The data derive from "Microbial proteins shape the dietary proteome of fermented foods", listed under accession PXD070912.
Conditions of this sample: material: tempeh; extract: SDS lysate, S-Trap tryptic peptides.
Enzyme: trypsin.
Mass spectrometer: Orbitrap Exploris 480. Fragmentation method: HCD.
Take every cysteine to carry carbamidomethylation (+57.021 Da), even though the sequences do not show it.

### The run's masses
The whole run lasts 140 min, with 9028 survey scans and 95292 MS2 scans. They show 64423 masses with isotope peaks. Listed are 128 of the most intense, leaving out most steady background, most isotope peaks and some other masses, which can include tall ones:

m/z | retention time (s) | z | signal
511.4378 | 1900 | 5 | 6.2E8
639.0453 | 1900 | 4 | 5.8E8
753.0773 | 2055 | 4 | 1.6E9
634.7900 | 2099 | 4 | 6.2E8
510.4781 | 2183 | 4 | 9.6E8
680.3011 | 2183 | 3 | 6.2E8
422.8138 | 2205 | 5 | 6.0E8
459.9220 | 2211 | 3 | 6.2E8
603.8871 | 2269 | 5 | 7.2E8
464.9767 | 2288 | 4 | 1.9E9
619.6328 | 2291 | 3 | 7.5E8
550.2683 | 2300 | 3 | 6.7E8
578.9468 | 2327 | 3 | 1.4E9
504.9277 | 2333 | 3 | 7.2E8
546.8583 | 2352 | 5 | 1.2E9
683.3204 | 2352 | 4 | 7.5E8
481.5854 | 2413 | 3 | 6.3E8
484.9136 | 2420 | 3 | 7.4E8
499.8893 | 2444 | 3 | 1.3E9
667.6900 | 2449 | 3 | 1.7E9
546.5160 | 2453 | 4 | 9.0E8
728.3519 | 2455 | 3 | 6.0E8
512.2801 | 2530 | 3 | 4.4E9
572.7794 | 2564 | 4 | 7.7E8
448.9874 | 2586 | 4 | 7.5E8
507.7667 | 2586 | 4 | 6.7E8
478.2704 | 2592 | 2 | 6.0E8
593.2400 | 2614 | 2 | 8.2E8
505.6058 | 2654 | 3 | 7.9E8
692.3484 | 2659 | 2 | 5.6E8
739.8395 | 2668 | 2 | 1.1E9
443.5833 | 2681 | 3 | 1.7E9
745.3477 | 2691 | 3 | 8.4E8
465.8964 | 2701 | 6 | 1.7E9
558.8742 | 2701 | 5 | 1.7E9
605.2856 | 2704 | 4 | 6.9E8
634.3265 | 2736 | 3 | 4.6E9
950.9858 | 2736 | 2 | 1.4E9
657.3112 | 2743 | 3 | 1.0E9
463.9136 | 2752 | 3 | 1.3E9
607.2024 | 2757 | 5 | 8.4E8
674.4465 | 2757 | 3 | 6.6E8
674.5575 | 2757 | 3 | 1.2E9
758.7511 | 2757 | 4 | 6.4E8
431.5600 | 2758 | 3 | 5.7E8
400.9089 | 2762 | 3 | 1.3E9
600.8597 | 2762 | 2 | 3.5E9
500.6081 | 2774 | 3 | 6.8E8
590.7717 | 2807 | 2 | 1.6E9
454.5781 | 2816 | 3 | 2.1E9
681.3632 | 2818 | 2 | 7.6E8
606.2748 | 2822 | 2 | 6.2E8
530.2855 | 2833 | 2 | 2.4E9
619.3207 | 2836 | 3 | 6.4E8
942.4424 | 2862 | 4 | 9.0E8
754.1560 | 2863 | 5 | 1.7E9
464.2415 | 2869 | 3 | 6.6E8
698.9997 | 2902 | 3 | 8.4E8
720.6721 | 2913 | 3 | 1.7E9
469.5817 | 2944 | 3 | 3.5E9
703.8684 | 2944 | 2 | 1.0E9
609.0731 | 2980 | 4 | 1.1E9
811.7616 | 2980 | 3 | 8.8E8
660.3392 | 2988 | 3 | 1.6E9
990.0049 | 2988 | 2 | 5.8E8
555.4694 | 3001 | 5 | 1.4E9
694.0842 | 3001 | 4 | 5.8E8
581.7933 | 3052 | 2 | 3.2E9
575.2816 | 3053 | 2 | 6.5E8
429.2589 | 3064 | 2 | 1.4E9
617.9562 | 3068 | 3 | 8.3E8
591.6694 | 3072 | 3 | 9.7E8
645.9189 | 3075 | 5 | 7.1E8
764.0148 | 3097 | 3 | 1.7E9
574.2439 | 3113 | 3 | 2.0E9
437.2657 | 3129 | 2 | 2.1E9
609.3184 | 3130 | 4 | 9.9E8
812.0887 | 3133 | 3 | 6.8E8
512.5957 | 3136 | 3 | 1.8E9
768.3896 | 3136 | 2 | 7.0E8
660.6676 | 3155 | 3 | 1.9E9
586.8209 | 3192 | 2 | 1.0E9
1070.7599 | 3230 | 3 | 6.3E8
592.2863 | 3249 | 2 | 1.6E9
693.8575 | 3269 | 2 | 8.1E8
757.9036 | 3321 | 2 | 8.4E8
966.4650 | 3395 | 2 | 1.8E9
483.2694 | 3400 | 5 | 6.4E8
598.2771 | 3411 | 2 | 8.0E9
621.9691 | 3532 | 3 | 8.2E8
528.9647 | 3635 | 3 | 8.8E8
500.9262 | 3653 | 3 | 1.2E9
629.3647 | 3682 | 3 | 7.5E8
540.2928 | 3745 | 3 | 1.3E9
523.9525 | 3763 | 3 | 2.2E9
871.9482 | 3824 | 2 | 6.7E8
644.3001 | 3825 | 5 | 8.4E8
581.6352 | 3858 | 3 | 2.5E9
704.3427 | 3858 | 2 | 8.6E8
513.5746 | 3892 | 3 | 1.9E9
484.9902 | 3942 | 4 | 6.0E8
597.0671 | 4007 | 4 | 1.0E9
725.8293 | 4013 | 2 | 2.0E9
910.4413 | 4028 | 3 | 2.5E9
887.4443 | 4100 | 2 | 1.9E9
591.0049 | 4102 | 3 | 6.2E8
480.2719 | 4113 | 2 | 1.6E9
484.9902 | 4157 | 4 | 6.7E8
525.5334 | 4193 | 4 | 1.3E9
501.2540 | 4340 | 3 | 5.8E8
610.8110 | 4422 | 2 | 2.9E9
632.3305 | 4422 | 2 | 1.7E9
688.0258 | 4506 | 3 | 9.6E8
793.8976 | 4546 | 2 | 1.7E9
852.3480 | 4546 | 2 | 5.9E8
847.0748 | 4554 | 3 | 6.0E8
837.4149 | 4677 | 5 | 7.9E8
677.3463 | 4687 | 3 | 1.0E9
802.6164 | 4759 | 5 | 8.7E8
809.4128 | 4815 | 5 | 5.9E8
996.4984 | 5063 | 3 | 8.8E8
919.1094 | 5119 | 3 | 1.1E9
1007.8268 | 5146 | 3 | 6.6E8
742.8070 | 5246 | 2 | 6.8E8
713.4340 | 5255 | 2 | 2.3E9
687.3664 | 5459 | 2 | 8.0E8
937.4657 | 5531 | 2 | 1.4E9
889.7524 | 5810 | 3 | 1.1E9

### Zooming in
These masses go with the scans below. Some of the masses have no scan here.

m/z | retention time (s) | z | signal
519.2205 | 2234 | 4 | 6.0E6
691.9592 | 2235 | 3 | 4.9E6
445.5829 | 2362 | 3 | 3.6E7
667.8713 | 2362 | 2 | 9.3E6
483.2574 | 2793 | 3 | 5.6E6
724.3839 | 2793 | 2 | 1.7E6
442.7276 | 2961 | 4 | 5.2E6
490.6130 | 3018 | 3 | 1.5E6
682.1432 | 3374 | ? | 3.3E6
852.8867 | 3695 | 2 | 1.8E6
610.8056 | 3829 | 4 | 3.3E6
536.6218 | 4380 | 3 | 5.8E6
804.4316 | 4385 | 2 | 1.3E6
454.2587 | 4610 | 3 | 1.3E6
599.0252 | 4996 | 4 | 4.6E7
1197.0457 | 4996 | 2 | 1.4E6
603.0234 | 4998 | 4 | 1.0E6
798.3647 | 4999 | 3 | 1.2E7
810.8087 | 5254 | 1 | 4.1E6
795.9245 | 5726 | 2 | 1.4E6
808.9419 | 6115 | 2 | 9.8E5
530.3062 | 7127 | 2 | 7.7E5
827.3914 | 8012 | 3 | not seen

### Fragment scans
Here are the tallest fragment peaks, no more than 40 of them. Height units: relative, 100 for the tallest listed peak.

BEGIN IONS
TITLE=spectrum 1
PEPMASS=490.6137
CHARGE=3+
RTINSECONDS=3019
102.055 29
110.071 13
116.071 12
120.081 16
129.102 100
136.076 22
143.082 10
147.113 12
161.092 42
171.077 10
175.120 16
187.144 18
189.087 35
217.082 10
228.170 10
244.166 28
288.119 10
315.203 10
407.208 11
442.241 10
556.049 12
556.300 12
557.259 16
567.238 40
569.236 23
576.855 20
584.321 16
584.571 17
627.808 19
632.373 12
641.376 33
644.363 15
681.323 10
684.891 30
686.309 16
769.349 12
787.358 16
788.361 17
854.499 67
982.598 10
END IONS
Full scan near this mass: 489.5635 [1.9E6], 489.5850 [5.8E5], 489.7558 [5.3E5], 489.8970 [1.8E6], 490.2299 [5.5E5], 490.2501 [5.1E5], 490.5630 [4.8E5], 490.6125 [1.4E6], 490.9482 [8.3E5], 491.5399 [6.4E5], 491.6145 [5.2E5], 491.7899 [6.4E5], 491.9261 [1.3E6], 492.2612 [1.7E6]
Proposed sequence: TSEAVKPISLEAPK
Confidence: confident
Interpreted peaks:
y1	147.113
y2	244.166
y3	315.203
y6	644.363
y8	854.499
y9	982.598
y11++	576.855
y12++	641.376
y13++	684.891
b2	189.087
y1-H2O	129.102
y12-H2O++	632.373
b2-H2O	171.077
a2	161.092
int SEA	288.119
immonium E	102.055

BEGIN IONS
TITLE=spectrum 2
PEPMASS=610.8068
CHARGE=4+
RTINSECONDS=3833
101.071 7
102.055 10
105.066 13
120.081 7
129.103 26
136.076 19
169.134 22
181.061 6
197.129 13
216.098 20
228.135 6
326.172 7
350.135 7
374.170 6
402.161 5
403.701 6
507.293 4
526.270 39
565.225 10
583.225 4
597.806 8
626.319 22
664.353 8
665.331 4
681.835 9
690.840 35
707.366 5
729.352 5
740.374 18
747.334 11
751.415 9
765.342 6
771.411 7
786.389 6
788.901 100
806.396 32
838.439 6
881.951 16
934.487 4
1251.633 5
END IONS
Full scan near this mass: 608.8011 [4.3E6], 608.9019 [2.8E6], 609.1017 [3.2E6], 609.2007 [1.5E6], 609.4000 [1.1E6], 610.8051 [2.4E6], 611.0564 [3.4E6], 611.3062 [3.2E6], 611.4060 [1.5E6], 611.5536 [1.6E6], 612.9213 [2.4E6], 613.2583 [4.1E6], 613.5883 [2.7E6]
Proposed sequence: SQADYISVPVEGPYKPAHYRY
Confidence: confident
Interpreted peaks:
y6	806.396
y6++	403.701
y7	934.487
y9++	597.806
y10	1251.633
y10++	626.319
y11++	690.840
y12++	740.374
y13++	788.901
y13+++	526.270
y14++	838.439
y15++	881.951
b2	216.098
b4	402.161
b5	565.225
b7	765.342
y11-H2O++	681.835
b7-H2O	747.334
a4	374.170
int VP-CO	169.134
int VP	197.129
int PVE	326.172
int ADY	350.135
immonium Q	101.071
immonium E	102.055
immonium Y	136.076

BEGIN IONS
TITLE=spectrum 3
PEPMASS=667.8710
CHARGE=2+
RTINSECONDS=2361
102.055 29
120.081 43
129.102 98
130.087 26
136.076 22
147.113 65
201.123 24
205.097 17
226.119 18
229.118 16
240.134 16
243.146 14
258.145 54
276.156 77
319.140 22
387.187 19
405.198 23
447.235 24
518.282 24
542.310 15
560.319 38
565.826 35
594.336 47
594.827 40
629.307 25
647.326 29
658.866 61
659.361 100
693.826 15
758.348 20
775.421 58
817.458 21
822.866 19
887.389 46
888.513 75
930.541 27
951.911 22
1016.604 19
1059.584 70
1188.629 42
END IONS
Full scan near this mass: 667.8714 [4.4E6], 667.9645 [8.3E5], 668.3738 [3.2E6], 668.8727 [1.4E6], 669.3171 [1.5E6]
Proposed sequence: FGNKLKEIEEK
Confidence: confident
Interpreted peaks:
y1	147.113
y2	276.156
y3	405.198
y4	518.282
y5	647.326
y6	775.421
y7	888.513
y8	1016.604
y9++	565.826
y10++	594.336
b2	205.097
b3	319.140
b4	447.235
b5	560.319
b7	817.458
b8	930.541
b9	1059.584
b10	1188.629
y1-H2O	129.102
y1-NH3	130.087
y2-H2O	258.145
y3-H2O	387.187
b5-H2O	542.310
prec-H2O++	658.866
prec-NH3++	659.361
int NK	243.146
immonium E	102.055
immonium F	120.081

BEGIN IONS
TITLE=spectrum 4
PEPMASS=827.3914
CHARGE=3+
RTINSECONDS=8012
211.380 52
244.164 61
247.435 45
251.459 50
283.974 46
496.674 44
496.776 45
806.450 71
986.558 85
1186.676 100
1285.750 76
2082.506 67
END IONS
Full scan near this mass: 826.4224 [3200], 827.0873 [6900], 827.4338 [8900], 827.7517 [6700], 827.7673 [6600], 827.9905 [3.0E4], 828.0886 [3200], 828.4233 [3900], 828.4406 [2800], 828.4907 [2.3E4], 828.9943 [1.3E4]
Proposed sequence: [+42.0106]-SCIEDCNAVIENLNGKEFLGR
Confidence: doubtful
Interpreted peaks:
y7	806.450

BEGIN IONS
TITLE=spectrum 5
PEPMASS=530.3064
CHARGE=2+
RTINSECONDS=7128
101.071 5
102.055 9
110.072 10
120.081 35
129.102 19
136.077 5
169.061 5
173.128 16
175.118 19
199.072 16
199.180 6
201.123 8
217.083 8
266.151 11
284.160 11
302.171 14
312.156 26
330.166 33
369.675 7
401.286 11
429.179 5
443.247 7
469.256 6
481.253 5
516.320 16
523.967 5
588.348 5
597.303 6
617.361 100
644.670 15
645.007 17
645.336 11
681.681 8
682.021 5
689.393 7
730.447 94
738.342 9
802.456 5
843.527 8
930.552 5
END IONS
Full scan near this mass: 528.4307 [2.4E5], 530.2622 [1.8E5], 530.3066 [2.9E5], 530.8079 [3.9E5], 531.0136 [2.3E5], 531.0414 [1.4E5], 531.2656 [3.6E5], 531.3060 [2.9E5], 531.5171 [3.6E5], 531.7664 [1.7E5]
Proposed sequence: [+42.0106]-SSLITDLLR
Confidence: confident
Interpreted peaks:
y1	175.118
y3	401.286
y4	516.320
y5	617.361
y6	730.447
y7	843.527
y8	930.552
b2	217.083
b3	330.166
b4	443.247
b2-H2O	199.072
b3-H2O	312.156
a1	102.055
a3	302.171
int SL-CO	173.128
int SL	201.123

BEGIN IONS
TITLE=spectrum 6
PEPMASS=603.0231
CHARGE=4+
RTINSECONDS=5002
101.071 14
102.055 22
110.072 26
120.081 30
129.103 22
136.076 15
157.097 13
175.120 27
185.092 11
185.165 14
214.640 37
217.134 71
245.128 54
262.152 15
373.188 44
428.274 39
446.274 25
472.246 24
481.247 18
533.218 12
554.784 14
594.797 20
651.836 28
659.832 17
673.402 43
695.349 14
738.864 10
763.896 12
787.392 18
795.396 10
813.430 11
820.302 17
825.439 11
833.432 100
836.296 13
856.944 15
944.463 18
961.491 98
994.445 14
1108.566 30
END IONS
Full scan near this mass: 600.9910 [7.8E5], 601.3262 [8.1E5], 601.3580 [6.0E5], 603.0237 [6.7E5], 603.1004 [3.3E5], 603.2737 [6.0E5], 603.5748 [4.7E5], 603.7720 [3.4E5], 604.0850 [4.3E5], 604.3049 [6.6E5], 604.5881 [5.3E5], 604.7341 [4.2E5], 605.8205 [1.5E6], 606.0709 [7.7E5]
Proposed sequence: SRDW[+15.9949]CDPSSPFTDLWDPRR
Confidence: doubtful
Other contenders: SRDWCDP[+15.9949]SSPFTDLWDPRR [doubtful]
Localization is not certain.
Interpreted peaks, taking the likeliest candidate:
y1	175.120
y3	428.274
y3++	214.640
y10++	651.836
y11++	695.349
y12++	738.864
y13++	787.392
b6	836.296
y6-NH3	825.439
y9-NH3++	594.797
immonium F	120.081

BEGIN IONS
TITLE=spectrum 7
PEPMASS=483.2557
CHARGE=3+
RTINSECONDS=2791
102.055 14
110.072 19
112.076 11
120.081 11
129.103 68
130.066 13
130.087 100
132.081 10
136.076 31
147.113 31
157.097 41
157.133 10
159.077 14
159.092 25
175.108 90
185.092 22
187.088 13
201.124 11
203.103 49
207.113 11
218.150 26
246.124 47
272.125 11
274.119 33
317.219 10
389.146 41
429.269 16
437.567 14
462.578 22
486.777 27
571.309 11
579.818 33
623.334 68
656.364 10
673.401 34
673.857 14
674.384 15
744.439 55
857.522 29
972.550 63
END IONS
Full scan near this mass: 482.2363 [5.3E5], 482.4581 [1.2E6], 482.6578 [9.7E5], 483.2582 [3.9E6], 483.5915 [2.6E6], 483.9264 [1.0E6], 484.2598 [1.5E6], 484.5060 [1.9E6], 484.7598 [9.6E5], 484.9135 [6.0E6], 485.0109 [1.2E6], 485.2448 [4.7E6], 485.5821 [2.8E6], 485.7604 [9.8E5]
Proposed sequence: TTSWDLANNKVAK
Confidence: confident
Interpreted peaks:
y1	147.113
y2	218.150
y3	317.219
y6	673.401
y7	744.439
y8	857.522
y8++	429.269
y9	972.550
y9++	486.777
y10++	579.818
y11++	623.334
y12++	673.857
b2	203.103
y1-H2O	129.103
y1-NH3	130.087
y2-NH3	201.124
y10-NH3++	571.309
b2-H2O	185.092
b3-H2O	272.125
a2	175.108
int SW-CO	246.124
int SW	274.119
int SWD	389.146
immonium W	159.092

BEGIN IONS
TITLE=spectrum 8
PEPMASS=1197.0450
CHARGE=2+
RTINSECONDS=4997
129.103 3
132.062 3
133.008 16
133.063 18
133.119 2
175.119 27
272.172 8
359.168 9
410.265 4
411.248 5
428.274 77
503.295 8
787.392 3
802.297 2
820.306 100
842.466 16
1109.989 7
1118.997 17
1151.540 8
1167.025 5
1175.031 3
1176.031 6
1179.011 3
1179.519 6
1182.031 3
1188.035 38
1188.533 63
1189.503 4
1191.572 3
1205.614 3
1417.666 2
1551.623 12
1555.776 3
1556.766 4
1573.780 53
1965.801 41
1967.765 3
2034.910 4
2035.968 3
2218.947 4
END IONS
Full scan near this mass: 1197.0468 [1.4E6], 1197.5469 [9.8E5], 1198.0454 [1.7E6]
Proposed sequence: SRDWCDPSSPFTDLWDPRR
Confidence: fairly confident
Interpreted peaks:
y1	175.119
y3	428.274
y6	842.466
y9	1205.614
y13	1573.780
y13++	787.392
y16	2034.910
b3	359.168
b6	820.306
b13	1551.623
b16	1965.801
b18	2218.947
b18++	1109.989
y3-H2O	410.265
y3-NH3	411.248
y13-H2O	1555.776
y13-NH3	1556.766
b6-H2O	802.297
prec-H2O++	1188.035
prec-NH3++	1188.533

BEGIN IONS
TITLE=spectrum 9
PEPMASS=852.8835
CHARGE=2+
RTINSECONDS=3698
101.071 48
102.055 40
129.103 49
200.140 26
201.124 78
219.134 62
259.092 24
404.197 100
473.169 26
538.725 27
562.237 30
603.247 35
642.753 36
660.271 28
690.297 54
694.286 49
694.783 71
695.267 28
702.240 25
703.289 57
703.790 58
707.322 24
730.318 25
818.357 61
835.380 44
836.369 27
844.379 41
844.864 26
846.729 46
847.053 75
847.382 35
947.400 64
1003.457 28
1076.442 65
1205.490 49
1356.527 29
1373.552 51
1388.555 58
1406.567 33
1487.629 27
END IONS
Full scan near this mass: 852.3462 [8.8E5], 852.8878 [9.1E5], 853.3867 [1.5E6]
Proposed sequence: NLQGENEEEDSGAIVT
Confidence: tentative
Interpreted peaks:
y2	219.134
b13	1373.552
y1-H2O	102.055
y2-H2O	201.124
b13-NH3	1356.527
a2	200.140
prec-NH3++	844.379
immonium Q	101.071

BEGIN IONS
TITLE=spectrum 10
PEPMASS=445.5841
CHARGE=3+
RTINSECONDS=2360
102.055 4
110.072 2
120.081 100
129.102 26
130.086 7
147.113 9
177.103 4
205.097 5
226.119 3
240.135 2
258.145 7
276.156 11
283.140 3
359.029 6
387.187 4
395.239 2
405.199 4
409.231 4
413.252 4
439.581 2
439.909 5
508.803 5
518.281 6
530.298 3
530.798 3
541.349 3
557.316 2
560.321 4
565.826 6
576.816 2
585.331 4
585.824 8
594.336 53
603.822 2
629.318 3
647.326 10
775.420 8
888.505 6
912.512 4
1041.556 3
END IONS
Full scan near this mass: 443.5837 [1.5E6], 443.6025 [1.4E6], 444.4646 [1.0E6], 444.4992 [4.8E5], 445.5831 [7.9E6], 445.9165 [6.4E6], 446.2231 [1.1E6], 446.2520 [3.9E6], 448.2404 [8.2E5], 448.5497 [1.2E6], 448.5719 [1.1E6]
The same neutral mass as scan 3, at another charge and at about the same time. Shared peaks include scan 3's y2, y3, y4, y5, y6, y7, y9++ and y10++.
Proposed sequence: FGNKLKEIEEK
Confidence: confident
Interpreted peaks:
y1	147.113
y2	276.156
y3	405.199
y4	518.281
y5	647.326
y6	775.420
y7	888.505
y8++	508.803
y9++	565.826
y10++	594.336
b2	205.097
b5	560.321
b7++	409.231
b9++	530.298
y1-H2O	129.102
y1-NH3	130.086
y2-H2O	258.145
y3-H2O	387.187
y5-H2O	629.318
y9-NH3++	557.316
y10-H2O++	585.331
y10-NH3++	585.824
a2	177.103
prec-H2O+++	439.581
prec-NH3+++	439.909
int GNKL	413.252
immonium E	102.055
immonium F	120.081
b9++ iso1	530.798

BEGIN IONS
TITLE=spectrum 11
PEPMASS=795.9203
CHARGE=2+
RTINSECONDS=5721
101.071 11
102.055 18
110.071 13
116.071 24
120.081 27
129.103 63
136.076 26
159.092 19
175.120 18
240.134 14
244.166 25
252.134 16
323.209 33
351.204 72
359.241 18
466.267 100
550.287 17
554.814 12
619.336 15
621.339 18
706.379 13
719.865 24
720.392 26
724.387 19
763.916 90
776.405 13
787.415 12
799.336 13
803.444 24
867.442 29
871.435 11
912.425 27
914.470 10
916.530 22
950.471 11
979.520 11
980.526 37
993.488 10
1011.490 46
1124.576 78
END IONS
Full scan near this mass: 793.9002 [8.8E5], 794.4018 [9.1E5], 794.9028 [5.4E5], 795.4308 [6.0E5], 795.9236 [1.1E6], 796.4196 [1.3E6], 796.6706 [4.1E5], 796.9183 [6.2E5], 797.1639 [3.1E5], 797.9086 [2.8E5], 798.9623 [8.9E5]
Proposed sequence: [-17.0265]-QLEEKLM[+15.9949]VFDLAR
Confidence: fairly confident
Interpreted peaks:
y1	175.120
y3	359.241
y5	621.339
y7	867.442
y8	980.526
y9++	554.814
y10++	619.336
b6	724.387
y7-CH4SO	803.444
y8-CH4SO	916.530
b6-H2O	706.379
prec-CH4SO++	763.916
immonium Q	101.071
immonium E	102.055
immonium F	120.081

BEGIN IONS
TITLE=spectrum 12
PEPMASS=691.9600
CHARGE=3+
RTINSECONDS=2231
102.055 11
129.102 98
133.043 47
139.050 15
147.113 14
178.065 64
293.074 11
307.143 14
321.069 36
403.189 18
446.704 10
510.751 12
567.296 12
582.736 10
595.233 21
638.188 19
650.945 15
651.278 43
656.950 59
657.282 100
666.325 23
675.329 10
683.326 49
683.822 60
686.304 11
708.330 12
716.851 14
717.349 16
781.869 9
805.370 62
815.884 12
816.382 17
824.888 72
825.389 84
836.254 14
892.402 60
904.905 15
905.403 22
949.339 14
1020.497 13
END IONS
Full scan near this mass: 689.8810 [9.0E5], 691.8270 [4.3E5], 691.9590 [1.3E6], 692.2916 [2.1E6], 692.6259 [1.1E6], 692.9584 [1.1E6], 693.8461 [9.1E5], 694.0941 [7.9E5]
Proposed sequence: CCTEMSELRSPKCQCK
Confidence: fairly confident
Interpreted peaks:
y1	147.113
y2	307.143
y4	595.233
b2	321.069
y1-H2O	129.102
a1	133.043
a2	293.074
immonium E	102.055

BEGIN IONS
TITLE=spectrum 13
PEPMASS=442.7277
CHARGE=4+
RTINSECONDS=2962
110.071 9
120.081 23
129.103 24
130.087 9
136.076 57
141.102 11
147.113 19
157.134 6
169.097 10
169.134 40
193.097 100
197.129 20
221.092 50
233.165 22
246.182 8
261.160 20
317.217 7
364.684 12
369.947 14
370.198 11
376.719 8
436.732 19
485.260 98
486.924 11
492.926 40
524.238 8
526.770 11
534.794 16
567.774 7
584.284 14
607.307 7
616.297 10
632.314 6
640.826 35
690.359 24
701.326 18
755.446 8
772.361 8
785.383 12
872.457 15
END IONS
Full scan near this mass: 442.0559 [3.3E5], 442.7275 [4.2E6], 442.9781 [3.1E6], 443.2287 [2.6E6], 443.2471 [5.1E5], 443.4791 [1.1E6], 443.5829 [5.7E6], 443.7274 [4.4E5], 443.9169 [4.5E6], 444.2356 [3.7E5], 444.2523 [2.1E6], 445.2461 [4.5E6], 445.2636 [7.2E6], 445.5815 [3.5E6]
Proposed sequence: GYAPVLDCHTSHIAVK
Confidence: confident
Interpreted peaks:
y1	147.113
y2	246.182
y3	317.217
y7	755.446
y9++	526.770
y10++	584.284
y11++	640.826
y12++	690.359
y13+++	492.926
y13++++	369.947
b2	221.092
y1-H2O	129.103
y1-NH3	130.087
y11-NH3++	632.314
a2	193.097
int AP-CO	141.102
int AP	169.097
int PV-CO	169.134
int PV	197.129
immonium H	110.071
immonium Y	136.076
y13++++ iso1	370.198

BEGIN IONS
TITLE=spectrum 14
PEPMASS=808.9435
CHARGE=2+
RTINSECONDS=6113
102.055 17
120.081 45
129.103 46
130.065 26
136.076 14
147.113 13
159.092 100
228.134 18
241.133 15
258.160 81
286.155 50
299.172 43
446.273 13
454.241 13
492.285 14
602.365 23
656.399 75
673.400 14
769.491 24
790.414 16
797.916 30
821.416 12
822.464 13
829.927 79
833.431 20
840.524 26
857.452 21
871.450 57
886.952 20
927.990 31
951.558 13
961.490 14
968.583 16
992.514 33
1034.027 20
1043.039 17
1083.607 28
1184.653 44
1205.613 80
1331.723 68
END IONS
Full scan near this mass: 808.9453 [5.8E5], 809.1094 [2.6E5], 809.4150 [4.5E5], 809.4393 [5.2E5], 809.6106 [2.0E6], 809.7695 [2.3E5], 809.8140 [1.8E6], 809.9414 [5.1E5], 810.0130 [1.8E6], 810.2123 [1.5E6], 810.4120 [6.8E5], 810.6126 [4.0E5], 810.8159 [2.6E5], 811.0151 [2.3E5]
Proposed sequence: WVFTDQALPADLIK
Confidence: confident
Interpreted peaks:
y1	147.113
y6	656.399
y8	840.524
y9	968.583
y10	1083.607
y11	1184.653
y12	1331.723
b2	286.155
y1-H2O	129.103
y9-NH3	951.558
a2	258.160
immonium F	120.081
immonium W	159.092

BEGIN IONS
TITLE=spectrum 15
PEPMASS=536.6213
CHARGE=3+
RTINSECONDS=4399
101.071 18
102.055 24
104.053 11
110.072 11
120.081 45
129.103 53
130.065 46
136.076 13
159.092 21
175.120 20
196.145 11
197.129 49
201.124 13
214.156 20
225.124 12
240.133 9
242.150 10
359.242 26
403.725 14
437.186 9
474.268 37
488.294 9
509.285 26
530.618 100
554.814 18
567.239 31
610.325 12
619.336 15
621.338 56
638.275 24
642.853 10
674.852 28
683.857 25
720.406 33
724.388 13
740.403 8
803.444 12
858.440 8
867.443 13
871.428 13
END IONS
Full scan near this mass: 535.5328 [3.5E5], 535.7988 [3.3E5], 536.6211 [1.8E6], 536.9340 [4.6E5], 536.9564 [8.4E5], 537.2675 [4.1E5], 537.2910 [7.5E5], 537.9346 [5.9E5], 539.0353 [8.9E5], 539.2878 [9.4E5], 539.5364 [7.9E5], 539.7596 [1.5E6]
Compared with scan 11, the neutral mass is about 17.02 Da heavier. Recurring here: that scan's y1, y3, y5, y7, y9++ and y10++.
Proposed sequence: QLEEKLM[+15.9949]VFDLAR
Confidence: confident
Interpreted peaks:
y1	175.120
y3	359.242
y4	474.268
y5	621.338
y6	720.406
y7	867.443
y9++	554.814
y10++	619.336
y11++	683.857
y12++	740.403
b2	242.150
y7-CH4SO	803.444
y11-H2O++	674.852
b2-NH3	225.124
b5-H2O	610.325
b6-NH3	724.388
b7-NH3	871.428
a1	101.071
a2	214.156
prec-H2O+++	530.618
int KLM[+15.9949]V	488.294
immonium E	102.055
immonium M	104.053
immonium F	120.081

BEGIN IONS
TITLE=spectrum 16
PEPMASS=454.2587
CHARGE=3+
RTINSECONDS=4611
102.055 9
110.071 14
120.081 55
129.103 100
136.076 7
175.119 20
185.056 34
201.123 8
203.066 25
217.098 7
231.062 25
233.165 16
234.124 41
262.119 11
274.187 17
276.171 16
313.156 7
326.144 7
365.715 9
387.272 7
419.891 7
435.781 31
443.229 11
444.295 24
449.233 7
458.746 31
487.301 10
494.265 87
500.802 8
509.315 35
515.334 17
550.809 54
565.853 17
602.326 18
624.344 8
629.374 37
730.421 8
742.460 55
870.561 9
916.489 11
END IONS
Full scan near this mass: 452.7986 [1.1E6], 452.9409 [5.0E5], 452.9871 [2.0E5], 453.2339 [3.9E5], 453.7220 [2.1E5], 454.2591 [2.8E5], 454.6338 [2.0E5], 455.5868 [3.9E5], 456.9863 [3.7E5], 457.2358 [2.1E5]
Proposed sequence: DDLFKINAGIVR
Confidence: confident
Interpreted peaks:
y1	175.119
y2	274.187
y3	387.272
y4	444.295
y5	515.334
y6	629.374
y7	742.460
y8	870.561
y8++	435.781
y9++	509.315
y10++	565.853
b2	231.062
y9-NH3++	500.802
a2	203.066
int FK	276.171
immonium F	120.081

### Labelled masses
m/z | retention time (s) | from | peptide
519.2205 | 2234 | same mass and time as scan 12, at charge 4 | CCTEMSELRSPKCQCK
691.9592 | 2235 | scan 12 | CCTEMSELRSPKCQCK
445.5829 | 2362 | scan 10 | FGNKLKEIEEK
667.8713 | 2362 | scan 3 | FGNKLKEIEEK
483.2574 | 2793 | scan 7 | TTSWDLANNKVAK
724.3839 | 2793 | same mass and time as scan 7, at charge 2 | TTSWDLANNKVAK
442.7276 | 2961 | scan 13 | GYAPVLDCHTSHIAVK
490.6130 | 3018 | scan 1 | TSEAVKPISLEAPK
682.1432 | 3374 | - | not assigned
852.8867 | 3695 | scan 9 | NLQGENEEEDSGAIVT (uncertain)
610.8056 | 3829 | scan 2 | SQADYISVPVEGPYKPAHYRY
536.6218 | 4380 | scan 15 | QLEEKLM[+15.9949]VFDLAR
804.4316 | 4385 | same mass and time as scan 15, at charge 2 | QLEEKLM[+15.9949]VFDLAR
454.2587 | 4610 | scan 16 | DDLFKINAGIVR
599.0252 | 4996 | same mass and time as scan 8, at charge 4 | SRDWCDPSSPFTDLWDPRR
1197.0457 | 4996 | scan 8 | SRDWCDPSSPFTDLWDPRR
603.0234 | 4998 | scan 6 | SRDW[+15.9949]CDPSSPFTDLWDPRR (only a guess)
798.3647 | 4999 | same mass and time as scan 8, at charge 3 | SRDWCDPSSPFTDLWDPRR
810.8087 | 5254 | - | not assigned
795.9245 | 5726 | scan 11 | [-17.0265]-QLEEKLM[+15.9949]VFDLAR
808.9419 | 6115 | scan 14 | WVFTDQALPADLIK
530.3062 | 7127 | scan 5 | [+42.0106]-SSLITDLLR
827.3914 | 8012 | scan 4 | [+42.0106]-SCIEDCNAVIENLNGKEFLGR (only a guess)